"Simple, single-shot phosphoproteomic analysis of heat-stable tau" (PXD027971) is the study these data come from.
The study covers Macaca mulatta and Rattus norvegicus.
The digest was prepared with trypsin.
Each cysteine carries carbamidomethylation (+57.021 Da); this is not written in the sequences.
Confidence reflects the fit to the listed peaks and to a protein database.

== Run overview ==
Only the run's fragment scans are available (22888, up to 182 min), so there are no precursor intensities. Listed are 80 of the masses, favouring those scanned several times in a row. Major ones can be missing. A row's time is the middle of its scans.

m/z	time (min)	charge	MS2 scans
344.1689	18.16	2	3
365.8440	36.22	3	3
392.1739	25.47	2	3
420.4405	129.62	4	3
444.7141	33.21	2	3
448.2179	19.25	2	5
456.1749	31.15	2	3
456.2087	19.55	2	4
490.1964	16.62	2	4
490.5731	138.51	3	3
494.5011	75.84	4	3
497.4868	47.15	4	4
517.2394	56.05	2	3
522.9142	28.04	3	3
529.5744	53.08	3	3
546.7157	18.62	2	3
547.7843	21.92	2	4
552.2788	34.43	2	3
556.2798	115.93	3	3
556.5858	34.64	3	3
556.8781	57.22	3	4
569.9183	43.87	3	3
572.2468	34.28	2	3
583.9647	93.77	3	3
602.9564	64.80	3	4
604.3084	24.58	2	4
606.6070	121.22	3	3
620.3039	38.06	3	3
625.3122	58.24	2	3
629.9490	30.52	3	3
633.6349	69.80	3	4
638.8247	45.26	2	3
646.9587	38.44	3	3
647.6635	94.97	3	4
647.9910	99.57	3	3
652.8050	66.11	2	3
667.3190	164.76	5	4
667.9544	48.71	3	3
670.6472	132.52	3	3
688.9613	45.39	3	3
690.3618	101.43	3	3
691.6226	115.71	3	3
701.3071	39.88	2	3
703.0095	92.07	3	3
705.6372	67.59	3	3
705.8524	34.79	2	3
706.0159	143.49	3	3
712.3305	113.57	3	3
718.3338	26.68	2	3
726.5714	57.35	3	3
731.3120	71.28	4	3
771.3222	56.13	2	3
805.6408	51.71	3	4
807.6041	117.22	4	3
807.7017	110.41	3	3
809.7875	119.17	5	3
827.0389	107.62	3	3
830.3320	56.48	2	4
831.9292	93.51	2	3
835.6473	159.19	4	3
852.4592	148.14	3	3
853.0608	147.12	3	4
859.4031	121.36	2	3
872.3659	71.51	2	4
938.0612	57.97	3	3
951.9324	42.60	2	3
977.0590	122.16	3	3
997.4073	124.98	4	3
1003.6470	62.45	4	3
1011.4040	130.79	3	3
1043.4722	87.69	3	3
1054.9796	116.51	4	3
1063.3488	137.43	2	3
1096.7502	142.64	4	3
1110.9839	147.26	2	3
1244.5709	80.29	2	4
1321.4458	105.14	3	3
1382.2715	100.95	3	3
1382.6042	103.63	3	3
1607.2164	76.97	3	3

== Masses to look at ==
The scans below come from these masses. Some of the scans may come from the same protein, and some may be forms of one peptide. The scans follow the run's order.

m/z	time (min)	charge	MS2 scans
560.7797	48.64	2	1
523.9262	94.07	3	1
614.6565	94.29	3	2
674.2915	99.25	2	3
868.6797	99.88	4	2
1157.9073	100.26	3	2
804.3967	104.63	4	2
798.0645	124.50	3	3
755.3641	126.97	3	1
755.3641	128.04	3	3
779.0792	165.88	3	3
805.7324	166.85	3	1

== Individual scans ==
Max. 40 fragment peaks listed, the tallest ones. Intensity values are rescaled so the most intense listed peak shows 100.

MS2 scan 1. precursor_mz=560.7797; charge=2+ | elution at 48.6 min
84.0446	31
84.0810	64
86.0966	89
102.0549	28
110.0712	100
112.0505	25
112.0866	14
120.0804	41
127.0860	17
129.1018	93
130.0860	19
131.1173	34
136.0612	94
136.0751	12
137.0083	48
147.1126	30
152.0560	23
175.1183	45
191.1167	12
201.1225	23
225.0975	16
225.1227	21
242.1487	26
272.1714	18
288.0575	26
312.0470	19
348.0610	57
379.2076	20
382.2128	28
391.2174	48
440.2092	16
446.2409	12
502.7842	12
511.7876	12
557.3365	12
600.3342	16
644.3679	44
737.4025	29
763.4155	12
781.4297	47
Best hit: LQHST(ph)SVLR (very weak); alternatively LQHS(ph)TSVLR (very weak); alternatively LQHSTS(ph)VLR (very weak)
These differ only in where the modification sits.
Source protein: IQ motif and SEC7 domain-containing protein 1 (Iqsec1, A0A0G2JUG7, Rattus norvegicus), if the peptide is right
Ions assigned (first sequence): {"175.12": "y1", "440.21": "y7++", "242.15": "b2", "379.21": "b3", "557.34": "y5-H3PO4", "644.37": "y6-H3PO4", "781.43": "y7-H3PO4", "391.22": "y7-H3PO4++", "225.12": "b2-NH3", "511.79": "precursor-H3PO4++", "84.04": "Q-NH3 immonium", "86.10": "L/I immonium", "110.07": "H immonium", "112.09": "R-NH3 immonium"}

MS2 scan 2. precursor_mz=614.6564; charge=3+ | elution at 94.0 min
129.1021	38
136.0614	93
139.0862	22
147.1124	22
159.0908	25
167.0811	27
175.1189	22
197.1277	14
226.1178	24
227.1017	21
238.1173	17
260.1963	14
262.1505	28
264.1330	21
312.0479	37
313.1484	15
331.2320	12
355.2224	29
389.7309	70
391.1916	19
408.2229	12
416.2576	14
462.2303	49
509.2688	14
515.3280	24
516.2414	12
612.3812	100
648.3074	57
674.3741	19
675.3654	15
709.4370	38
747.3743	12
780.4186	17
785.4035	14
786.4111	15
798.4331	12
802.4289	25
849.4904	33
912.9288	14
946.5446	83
Best hit: VPQSLTTAPAS(ph)PPVLQR (very strong)
Source protein: Apical junction component 1 homolog (Ajm1, D3ZTF0, Rattus norvegicus)
Ions assigned: {"175.12": "y1", "416.26": "y3", "515.33": "y4", "612.38": "y5", "709.44": "y6", "355.22": "y6++", "197.13": "b2", "798.43": "b8", "389.73": "y7-H3PO4++", "849.49": "y8-H3PO4", "946.54": "y9-H3PO4", "780.42": "b8-H2O", "313.15": "internal PQS"}

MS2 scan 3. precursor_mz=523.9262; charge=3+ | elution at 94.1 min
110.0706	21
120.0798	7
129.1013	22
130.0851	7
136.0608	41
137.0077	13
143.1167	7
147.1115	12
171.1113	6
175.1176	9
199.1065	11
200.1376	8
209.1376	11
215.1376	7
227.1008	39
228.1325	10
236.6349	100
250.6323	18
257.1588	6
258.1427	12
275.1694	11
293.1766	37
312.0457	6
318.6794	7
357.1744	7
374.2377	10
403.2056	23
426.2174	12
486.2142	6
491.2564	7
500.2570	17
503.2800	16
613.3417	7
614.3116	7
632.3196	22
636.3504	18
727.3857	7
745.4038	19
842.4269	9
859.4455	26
Best hit: HVPS(ph)PLNLEEVQK (very strong)
Source protein: SH3-containing GRB2-like protein 3-interacting protein 1 (Sgip1, P0DJJ3, Rattus norvegicus)
Ions assigned: {"147.11": "y1", "275.17": "y2", "374.24": "y3", "503.28": "y4", "632.32": "y5", "745.40": "y6", "859.45": "y7", "129.10": "y1-H2O", "130.09": "y1-NH3", "257.16": "y2-H2O", "258.14": "y2-NH3", "614.31": "y5-H2O", "842.43": "y7-NH3", "403.21": "b4-H3PO4", "500.26": "b5-H3PO4", "250.63": "b5-H3PO4++", "613.34": "b6-H3PO4", "727.39": "b7-H3PO4", "209.14": "a2", "357.17": "internal NLE", "486.21": "internal NLEE", "110.07": "H immonium"}

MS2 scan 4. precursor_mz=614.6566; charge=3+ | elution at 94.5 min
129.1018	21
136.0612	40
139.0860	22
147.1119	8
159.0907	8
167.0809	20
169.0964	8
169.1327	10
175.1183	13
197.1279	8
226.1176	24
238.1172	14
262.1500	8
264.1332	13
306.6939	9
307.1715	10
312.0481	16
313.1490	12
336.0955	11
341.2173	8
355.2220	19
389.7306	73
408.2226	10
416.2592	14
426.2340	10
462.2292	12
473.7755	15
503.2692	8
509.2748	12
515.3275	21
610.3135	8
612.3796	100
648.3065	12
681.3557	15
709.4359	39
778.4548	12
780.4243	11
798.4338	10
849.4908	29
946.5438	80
The same precursor as scan 2. Shared peaks include that scan's b2, b8, y1, y3, y4, y5, y6 and y6++.
Best hit: VPQSLTTAPAS(ph)PPVLQR (very strong)
Source protein: Apical junction component 1 homolog (Ajm1, D3ZTF0, Rattus norvegicus)
Ions assigned: {"175.12": "y1", "416.26": "y3", "515.33": "y4", "612.38": "y5", "306.69": "y5++", "709.44": "y6", "355.22": "y6++", "197.13": "b2", "798.43": "b8", "778.45": "y7-H3PO4", "389.73": "y7-H3PO4++", "849.49": "y8-H3PO4", "946.54": "y9-H3PO4", "473.78": "y9-H3PO4++", "307.17": "b3-H2O", "780.42": "b8-H2O", "169.13": "a2", "169.10": "internal AP", "226.12": "internal PQ", "313.15": "internal PQS", "336.10": "internal PAS(ph)", "341.22": "internal VLQ", "426.23": "internal PQSL"}

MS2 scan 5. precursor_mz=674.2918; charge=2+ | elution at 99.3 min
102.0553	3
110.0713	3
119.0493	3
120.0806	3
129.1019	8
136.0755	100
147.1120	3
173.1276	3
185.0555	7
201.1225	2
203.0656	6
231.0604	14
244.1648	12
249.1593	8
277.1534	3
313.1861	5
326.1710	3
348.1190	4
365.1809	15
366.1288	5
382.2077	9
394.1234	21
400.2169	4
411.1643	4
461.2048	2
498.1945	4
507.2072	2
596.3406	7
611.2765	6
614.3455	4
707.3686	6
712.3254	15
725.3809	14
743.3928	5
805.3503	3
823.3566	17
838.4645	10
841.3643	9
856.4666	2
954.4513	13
Best hit: DDYLETLSS(ph)PK (weak); alternatively DDYLETISS(ph)PK (weak)
The sequence fits with Ile and with Leu.
Source protein: SH3-containing GRB2-like protein 3-interacting protein 1 (Sgip1, P0DJJ3, Rattus norvegicus)
Ions assigned (first sequence): {"147.11": "y1", "244.16": "y2", "411.16": "y3", "498.19": "y4", "611.28": "y5", "712.33": "y6", "841.36": "y7", "954.45": "y8", "231.06": "b2", "394.12": "b3", "507.21": "b4", "129.10": "y1-H2O", "313.19": "y3-H3PO4", "400.22": "y4-H3PO4", "614.35": "y6-H3PO4", "743.39": "y7-H3PO4", "823.36": "y7-H2O", "856.47": "y8-H3PO4", "203.07": "a2", "366.13": "a3", "173.13": "internal LS-CO", "201.12": "internal LS", "249.16": "internal YL-CO", "277.15": "internal YL", "102.06": "E immonium", "136.08": "Y immonium"}

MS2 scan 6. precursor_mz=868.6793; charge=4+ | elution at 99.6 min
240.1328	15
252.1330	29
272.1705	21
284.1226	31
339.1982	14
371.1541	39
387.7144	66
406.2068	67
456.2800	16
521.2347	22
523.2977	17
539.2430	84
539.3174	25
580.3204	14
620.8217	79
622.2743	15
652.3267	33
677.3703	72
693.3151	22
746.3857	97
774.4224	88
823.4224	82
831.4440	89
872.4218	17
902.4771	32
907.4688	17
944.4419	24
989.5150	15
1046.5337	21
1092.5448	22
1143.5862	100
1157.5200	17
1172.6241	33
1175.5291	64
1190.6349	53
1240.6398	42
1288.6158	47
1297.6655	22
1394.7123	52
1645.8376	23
Best hit: EKVVT(ph)PPAASDIPADSPAPGPPGPPGSAGPPGPPGPR (strong)
Source protein: SH3-containing GRB2-like protein 3-interacting protein 1 (Sgip1, P0DJJ3, Rattus norvegicus)
Ions assigned: {"272.17": "y2", "523.30": "y5", "580.32": "y6", "677.37": "y7", "774.42": "y8", "387.71": "y8++", "831.44": "y9", "902.48": "y10", "989.52": "y11", "1046.53": "y12", "1143.59": "y13", "1240.64": "y14", "620.82": "y14++", "1297.67": "y15", "1394.71": "y16", "746.39": "y17++", "1645.84": "y19", "823.42": "y19++", "907.47": "y21++", "1092.54": "y25++", "456.28": "b4", "1175.53": "b11", "1288.62": "b12", "240.13": "b2-H2O", "339.20": "b3-H2O", "539.32": "b5-H3PO4", "1157.52": "b11-H2O", "1190.63": "b12-H3PO4", "252.13": "internal PGP", "284.12": "internal PAD", "371.15": "internal PADS", "406.21": "internal PGPPG", "539.24": "internal PPAASD"}

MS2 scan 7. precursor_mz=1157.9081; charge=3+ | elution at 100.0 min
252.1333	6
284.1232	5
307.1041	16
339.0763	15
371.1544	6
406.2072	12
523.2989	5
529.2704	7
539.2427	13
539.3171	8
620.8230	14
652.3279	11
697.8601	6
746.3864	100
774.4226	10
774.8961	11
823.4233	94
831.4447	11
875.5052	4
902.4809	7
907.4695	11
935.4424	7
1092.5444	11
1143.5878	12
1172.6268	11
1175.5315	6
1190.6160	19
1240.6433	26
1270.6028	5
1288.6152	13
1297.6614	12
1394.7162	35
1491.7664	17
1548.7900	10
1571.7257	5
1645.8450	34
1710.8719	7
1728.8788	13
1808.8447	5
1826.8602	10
The same neutral mass as scan 6, at another charge and at about the same time. The peaks in common include that scan's y14++, y15, y16, y17++, y19, y19++, y21++ and y25++.
Best hit: EKVVT(ph)PPAASDIPADSPAPGPPGPPGSAGPPGPPGPR (moderate); alternatively EKVVTPPAAS(ph)DIPADSPAPGPPGPPGSAGPPGPPGPR (very weak)
These differ only in where the modification sits.
Source protein: SH3-containing GRB2-like protein 3-interacting protein 1 (Sgip1, P0DJJ3, Rattus norvegicus)
Ions assigned (first sequence): {"523.30": "y5", "774.42": "y8", "831.44": "y9", "902.48": "y10", "1143.59": "y13", "1240.64": "y14", "620.82": "y14++", "1297.66": "y15", "1394.72": "y16", "697.86": "y16++", "1491.77": "y17", "746.39": "y17++", "1548.79": "y18", "774.90": "y18++", "1645.85": "y19", "823.42": "y19++", "907.47": "y21++", "1092.54": "y25++", "1175.53": "b11", "1288.62": "b12", "1571.73": "b15", "1826.86": "b18", "539.32": "b5-H3PO4", "1270.60": "b12-H2O", "1728.88": "b18-H3PO4", "1808.84": "b18-H2O", "252.13": "internal PGP", "284.12": "internal PAD", "371.15": "internal PADS", "406.21": "internal PGPPG", "539.24": "internal PPAASD"}

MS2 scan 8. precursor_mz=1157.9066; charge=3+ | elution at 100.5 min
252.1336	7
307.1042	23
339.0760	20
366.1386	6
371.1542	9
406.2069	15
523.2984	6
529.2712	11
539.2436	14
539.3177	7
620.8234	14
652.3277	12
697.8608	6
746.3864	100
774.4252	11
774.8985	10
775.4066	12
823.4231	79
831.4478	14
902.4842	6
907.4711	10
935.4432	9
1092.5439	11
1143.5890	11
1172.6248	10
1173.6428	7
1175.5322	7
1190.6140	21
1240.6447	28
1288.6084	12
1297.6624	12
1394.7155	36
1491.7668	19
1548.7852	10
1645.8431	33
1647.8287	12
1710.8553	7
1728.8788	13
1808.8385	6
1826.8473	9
Same neutral mass as scan 6, at another charge. The peaks in common include that scan's y14++, y15, y16, y17++, y19, y19++, y21++ and y25++.
Best hit: EKVVT(ph)PPAASDIPADSPAPGPPGPPGSAGPPGPPGPR (moderate); alternatively EKVVTPPAAS(ph)DIPADSPAPGPPGPPGSAGPPGPPGPR (very weak)
These differ only in where the modification sits.
Source protein: SH3-containing GRB2-like protein 3-interacting protein 1 (Sgip1, P0DJJ3, Rattus norvegicus)
Ions assigned (first sequence): {"523.30": "y5", "774.43": "y8", "831.45": "y9", "902.48": "y10", "1143.59": "y13", "1240.64": "y14", "620.82": "y14++", "1297.66": "y15", "1394.72": "y16", "697.86": "y16++", "1491.77": "y17", "746.39": "y17++", "1548.79": "y18", "774.90": "y18++", "1645.84": "y19", "823.42": "y19++", "907.47": "y21++", "1092.54": "y25++", "1175.53": "b11", "1288.61": "b12", "1826.85": "b18", "539.32": "b5-H3PO4", "1728.88": "b18-H3PO4", "1808.84": "b18-H2O", "252.13": "internal PGP", "371.15": "internal PADS", "406.21": "internal PGPPG", "539.24": "internal PPAASD", "775.41": "y18++ isotope"}

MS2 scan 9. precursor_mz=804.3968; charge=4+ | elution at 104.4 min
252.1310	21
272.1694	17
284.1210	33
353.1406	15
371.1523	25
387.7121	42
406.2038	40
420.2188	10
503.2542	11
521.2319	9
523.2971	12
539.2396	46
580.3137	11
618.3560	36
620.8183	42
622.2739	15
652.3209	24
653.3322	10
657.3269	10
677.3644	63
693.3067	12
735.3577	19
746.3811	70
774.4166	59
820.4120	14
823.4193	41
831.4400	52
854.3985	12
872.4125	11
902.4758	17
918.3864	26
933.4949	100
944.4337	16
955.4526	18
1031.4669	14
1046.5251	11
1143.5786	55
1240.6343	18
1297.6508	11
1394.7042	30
Relative to scan 6, this peptide measures about 257.13 Da lighter. Recurring here: that scan's y12, y13, y14, y14++, y15, y16, y17++ and y19++. Shifted by that mass: scan 6's b11 to 918.39 (b9 here), b12 to 1031.47 (b10 here).
Best hit: VVT(ph)PPAASDIPADSPAPGPPGPPGSAGPPGPPGPR (strong); alternatively VVTPPAAS(ph)DIPADSPAPGPPGPPGSAGPPGPPGPR (very weak)
These differ only in where the modification sits.
Source protein: SH3-containing GRB2-like protein 3-interacting protein 1 (Sgip1, P0DJJ3, Rattus norvegicus)
Ions assigned (first sequence): {"272.17": "y2", "523.30": "y5", "580.31": "y6", "677.36": "y7", "774.42": "y8", "387.71": "y8++", "831.44": "y9", "902.48": "y10", "1046.53": "y12", "1143.58": "y13", "1240.63": "y14", "620.82": "y14++", "1297.65": "y15", "1394.70": "y16", "746.38": "y17++", "823.42": "y19++", "918.39": "b9", "1031.47": "b10", "618.36": "b7-H3PO4", "820.41": "b9-H3PO4", "933.49": "b10-H3PO4", "252.13": "internal PGP", "284.12": "internal PAD", "371.15": "internal PADS", "406.20": "internal PGPPG", "420.22": "internal PAPGP", "503.25": "internal PGPPGP", "539.24": "internal PPAASD"}

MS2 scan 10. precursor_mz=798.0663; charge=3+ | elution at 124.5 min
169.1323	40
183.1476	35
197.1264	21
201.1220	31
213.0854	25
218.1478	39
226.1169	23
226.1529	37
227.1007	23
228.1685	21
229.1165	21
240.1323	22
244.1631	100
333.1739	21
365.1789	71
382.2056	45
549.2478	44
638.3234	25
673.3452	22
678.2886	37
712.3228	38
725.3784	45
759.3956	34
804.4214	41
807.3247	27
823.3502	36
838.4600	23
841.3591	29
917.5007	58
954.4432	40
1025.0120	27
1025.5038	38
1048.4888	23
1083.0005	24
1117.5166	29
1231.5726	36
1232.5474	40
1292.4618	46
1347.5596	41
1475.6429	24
Best hit: KVAEQTFIKDDYLETLSS(ph)PK (weak); alternatively KVAEQTFIKDDYLETISS(ph)PK (weak); alternatively KVAEQTFIKDDYLETLS(ph)SPK (very weak)
Source protein: SH3-containing GRB2-like protein 3-interacting protein 1 (Sgip1, P0DJJ3, Rattus norvegicus)
Ions assigned (first sequence): {"244.16": "y2", "712.32": "y6", "841.36": "y7", "954.44": "y8", "1117.52": "y9", "1232.55": "y10", "1347.56": "y11", "1475.64": "y12", "1083.00": "y18++", "228.17": "b2", "804.42": "b7", "917.50": "b8", "638.32": "b11++", "226.15": "y2-H2O", "823.35": "y7-H2O"}

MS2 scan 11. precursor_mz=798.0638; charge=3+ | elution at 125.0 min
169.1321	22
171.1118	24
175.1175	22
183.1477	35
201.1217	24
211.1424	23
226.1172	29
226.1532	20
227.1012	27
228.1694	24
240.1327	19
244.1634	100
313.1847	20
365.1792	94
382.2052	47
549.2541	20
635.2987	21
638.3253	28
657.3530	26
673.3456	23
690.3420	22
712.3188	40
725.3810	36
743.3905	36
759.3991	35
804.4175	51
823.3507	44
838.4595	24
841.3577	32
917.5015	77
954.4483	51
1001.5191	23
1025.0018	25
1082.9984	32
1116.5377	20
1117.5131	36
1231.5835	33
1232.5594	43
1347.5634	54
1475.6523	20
Best hit: KVAEQTFIKDDYLETLSS(ph)PK (weak); alternatively KVAEQTFIKDDYLETISS(ph)PK (weak)
The sequence fits with Ile and with Leu.
Source protein: SH3-containing GRB2-like protein 3-interacting protein 1 (Sgip1, P0DJJ3, Rattus norvegicus)
Ions assigned (first sequence): {"244.16": "y2", "712.32": "y6", "841.36": "y7", "954.45": "y8", "1117.51": "y9", "1347.56": "y11", "1475.65": "y12", "1083.00": "y18++", "228.17": "b2", "657.35": "b6", "804.42": "b7", "917.50": "b8", "638.33": "b11++", "226.15": "y2-H2O", "313.18": "y3-H3PO4", "743.39": "y7-H3PO4", "823.35": "y7-H2O", "211.14": "b2-NH3", "171.11": "internal VA", "201.12": "internal LS"}

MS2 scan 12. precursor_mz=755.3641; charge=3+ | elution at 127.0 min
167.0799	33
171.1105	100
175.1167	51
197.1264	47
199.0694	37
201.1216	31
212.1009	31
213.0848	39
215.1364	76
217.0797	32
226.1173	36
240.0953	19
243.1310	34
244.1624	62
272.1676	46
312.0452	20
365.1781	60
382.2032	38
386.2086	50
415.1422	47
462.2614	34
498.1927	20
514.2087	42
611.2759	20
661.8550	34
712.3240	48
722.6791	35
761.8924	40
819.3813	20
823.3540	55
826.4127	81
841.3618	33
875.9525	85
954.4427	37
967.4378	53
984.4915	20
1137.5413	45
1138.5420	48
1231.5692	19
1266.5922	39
Best hit: VAEQTFIKDDYLETLSS(ph)PK (moderate); alternatively VAEQTFIKDDYLETLS(ph)SPK (very weak); alternatively VAEQTFIKDDYLETIS(ph)SPK (very weak)
Source protein: SH3-containing GRB2-like protein 3-interacting protein 1 (Sgip1, P0DJJ3, Rattus norvegicus)
Ions assigned (first sequence): {"244.16": "y2", "498.19": "y4", "611.28": "y5", "712.32": "y6", "841.36": "y7", "954.44": "y8", "171.11": "b2", "823.35": "y7-H2O"}

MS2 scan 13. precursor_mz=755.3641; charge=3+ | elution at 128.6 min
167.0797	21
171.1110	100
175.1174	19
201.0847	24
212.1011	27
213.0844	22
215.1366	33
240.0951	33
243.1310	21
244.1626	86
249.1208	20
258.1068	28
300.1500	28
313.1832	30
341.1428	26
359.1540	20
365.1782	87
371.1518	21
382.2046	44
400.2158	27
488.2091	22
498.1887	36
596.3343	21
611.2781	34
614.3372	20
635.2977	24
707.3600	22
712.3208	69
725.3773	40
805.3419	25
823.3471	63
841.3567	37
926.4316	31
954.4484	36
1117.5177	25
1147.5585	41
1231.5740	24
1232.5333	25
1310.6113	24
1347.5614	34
Best hit: VAEQTFIKDDYLETLSS(ph)PK (weak); alternatively VAEQTFIKDDYLETISS(ph)PK (weak)
The sequence fits with Ile and with Leu.
Source protein: SH3-containing GRB2-like protein 3-interacting protein 1 (Sgip1, P0DJJ3, Rattus norvegicus)
Ions assigned (first sequence): {"244.16": "y2", "498.19": "y4", "611.28": "y5", "712.32": "y6", "841.36": "y7", "954.45": "y8", "1117.52": "y9", "1232.53": "y10", "1347.56": "y11", "171.11": "b2", "300.15": "b3", "1147.56": "b10", "1310.61": "b11", "313.18": "y3-H3PO4", "400.22": "y4-H3PO4", "614.34": "y6-H3PO4", "823.35": "y7-H2O", "201.08": "internal AE", "215.14": "internal TL", "240.10": "internal EQ-H2O", "243.13": "internal LE", "249.12": "internal TF", "258.11": "internal EQ", "341.14": "internal EQT-H2O", "359.15": "internal EQT"}

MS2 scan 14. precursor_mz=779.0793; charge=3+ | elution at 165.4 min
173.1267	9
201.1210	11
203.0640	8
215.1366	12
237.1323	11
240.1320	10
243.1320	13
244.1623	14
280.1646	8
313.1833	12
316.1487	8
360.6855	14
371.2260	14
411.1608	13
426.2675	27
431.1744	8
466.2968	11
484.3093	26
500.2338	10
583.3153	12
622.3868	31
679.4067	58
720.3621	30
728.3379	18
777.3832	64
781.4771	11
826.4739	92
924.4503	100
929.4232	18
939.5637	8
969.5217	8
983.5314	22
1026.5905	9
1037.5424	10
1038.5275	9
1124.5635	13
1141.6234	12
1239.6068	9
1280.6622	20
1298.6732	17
Best hit: IEKLPSISDLDSIFGPVLS(ph)PK (very strong)
Source protein: SH3-containing GRB2-like protein 3-interacting protein 1 (Sgip1, P0DJJ3, Rattus norvegicus)
Ions assigned: {"244.16": "y2", "411.16": "y3", "720.36": "y6", "360.69": "y6++", "777.38": "y7", "924.45": "y8", "1037.54": "y9", "1124.56": "y10", "243.13": "b2", "371.23": "b3", "484.31": "b4", "781.48": "b7", "983.53": "b9", "1298.67": "b12", "313.18": "y3-H3PO4", "426.27": "y4-H3PO4", "622.39": "y6-H3PO4", "679.41": "y7-H3PO4", "826.47": "y8-H3PO4", "939.56": "y9-H3PO4", "1026.59": "y10-H3PO4", "1141.62": "y11-H3PO4", "1038.53": "y19-NH3++", "466.30": "b4-H2O", "1280.66": "b12-H2O", "215.14": "a2", "173.13": "internal SI-CO", "201.12": "internal SI", "203.06": "internal SD", "316.15": "internal ISD", "431.17": "internal SDLD", "500.23": "internal PSISD"}

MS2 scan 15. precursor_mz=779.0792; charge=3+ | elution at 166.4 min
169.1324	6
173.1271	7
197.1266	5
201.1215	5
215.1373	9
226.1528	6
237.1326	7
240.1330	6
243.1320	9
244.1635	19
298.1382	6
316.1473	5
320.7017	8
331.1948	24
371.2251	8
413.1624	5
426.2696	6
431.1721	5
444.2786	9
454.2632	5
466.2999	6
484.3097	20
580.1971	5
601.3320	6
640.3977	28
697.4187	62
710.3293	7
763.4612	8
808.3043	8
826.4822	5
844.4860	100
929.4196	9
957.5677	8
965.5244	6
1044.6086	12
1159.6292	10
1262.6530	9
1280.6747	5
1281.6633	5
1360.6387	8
The same precursor as scan 14. A modification may sit on another residue here, which would move the fragments between the two sites. Shared peaks include that scan's b2, b3, b4 and y2.
Best hit: IEKLPS(ph)ISDLDSIFGPVLSPK (moderate); alternatively IEKLPSIS(ph)DLDSIFGPVLSPK (very weak)
These differ only in where the modification sits.
Source protein: SH3-containing GRB2-like protein 3-interacting protein 1 (Sgip1, P0DJJ3, Rattus norvegicus)
Ions assigned (first sequence): {"244.16": "y2", "331.19": "y3", "444.28": "y4", "640.40": "y6", "320.70": "y6++", "697.42": "y7", "844.49": "y8", "957.57": "y9", "1044.61": "y10", "1159.63": "y11", "243.13": "b2", "371.23": "b3", "484.31": "b4", "226.15": "y2-H2O", "426.27": "y4-H2O", "826.48": "y8-H2O", "466.30": "b4-H2O", "763.46": "b7-H3PO4", "965.52": "b9-H3PO4", "1280.67": "b12-H3PO4", "1360.64": "b12-H2O", "215.14": "a2", "169.13": "internal PV-CO", "173.13": "internal IS-CO", "197.13": "internal PV", "201.12": "internal IS", "298.14": "internal ISD-H2O", "316.15": "internal ISD", "431.17": "internal SDLD", "580.20": "internal PS(ph)ISD"}

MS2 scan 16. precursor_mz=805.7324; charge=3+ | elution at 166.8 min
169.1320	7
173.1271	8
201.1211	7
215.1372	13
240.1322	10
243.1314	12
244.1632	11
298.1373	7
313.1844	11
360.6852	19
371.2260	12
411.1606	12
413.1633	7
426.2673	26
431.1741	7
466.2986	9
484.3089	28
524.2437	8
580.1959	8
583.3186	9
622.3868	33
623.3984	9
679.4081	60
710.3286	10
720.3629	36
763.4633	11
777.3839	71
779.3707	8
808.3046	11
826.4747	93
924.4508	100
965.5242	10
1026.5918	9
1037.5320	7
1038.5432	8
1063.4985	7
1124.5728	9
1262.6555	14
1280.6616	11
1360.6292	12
Relative to scan 14, this peptide measures about 79.96 Da heavier. The peaks in common include that scan's y2, y3, y6, y6++, y7, y8, y9 and y10. Shifted by that mass: that scan's b9 to 1063.50.
Best hit: IEKLPS(ph)ISDLDSIFGPVLS(ph)PK (moderate); alternatively IEKLPSIS(ph)DLDSIFGPVLS(ph)PK (very weak)
These differ only in where the modification sits.
Source protein: SH3-containing GRB2-like protein 3-interacting protein 1 (Sgip1, P0DJJ3, Rattus norvegicus)
Ions assigned (first sequence): {"244.16": "y2", "411.16": "y3", "524.24": "y4", "720.36": "y6", "360.69": "y6++", "777.38": "y7", "924.45": "y8", "1037.53": "y9", "1124.57": "y10", "243.13": "b2", "371.23": "b3", "484.31": "b4", "1063.50": "b9", "313.18": "y3-H3PO4", "426.27": "y4-H3PO4", "622.39": "y6-H3PO4", "679.41": "y7-H3PO4", "826.47": "y8-H3PO4", "1026.59": "y10-H3PO4", "466.30": "b4-H2O", "763.46": "b7-H3PO4", "965.52": "b9-H3PO4", "1280.66": "b12-H3PO4", "1360.63": "b12-H2O", "215.14": "a2", "173.13": "internal IS-CO", "201.12": "internal IS", "431.17": "internal SDLD", "580.20": "internal PS(ph)ISD", "1038.54": "y9 isotope"}

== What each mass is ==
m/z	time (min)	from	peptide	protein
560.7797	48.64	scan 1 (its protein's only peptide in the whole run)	LQHST(ph)SVLR (only a guess)	Iqsec1, if the peptide is right (rests on one peptide)
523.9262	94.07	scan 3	HVPS(ph)PLNLEEVQK	Sgip1
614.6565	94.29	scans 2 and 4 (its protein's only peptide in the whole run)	VPQSLTTAPAS(ph)PPVLQR	Ajm1 (rests on one peptide)
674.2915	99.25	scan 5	DDYLETLSS(ph)PK (I or L uncertain)	Sgip1
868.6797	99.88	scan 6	EKVVT(ph)PPAASDIPADSPAPGPPGPPGSAGPPGPPGPR	Sgip1
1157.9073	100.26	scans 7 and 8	EKVVT(ph)PPAASDIPADSPAPGPPGPPGSAGPPGPPGPR (site uncertain)	Sgip1
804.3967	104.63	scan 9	VVT(ph)PPAASDIPADSPAPGPPGPPGSAGPPGPPGPR (site uncertain)	Sgip1
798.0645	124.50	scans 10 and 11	KVAEQTFIKDDYLETLSS(ph)PK (I or L uncertain)	Sgip1
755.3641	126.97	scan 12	VAEQTFIKDDYLETLSS(ph)PK (site uncertain)	Sgip1
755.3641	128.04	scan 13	VAEQTFIKDDYLETLSS(ph)PK (I or L uncertain)	Sgip1
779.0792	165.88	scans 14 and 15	IEKLPSISDLDSIFGPVLS(ph)PK	Sgip1
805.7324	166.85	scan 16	IEKLPS(ph)ISDLDSIFGPVLS(ph)PK (site uncertain)	Sgip1

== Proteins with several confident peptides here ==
- Scans 3, 5, 6, 7, 8, 9, 10, 11, 12, 13, 14, 15 and 16: 7 peptides of SH3-containing GRB2-like protein 3-interacting protein 1 (Sgip1, P0DJJ3, Rattus norvegicus). These scans cover residues 282-302 and 331-400 of its 827 residues.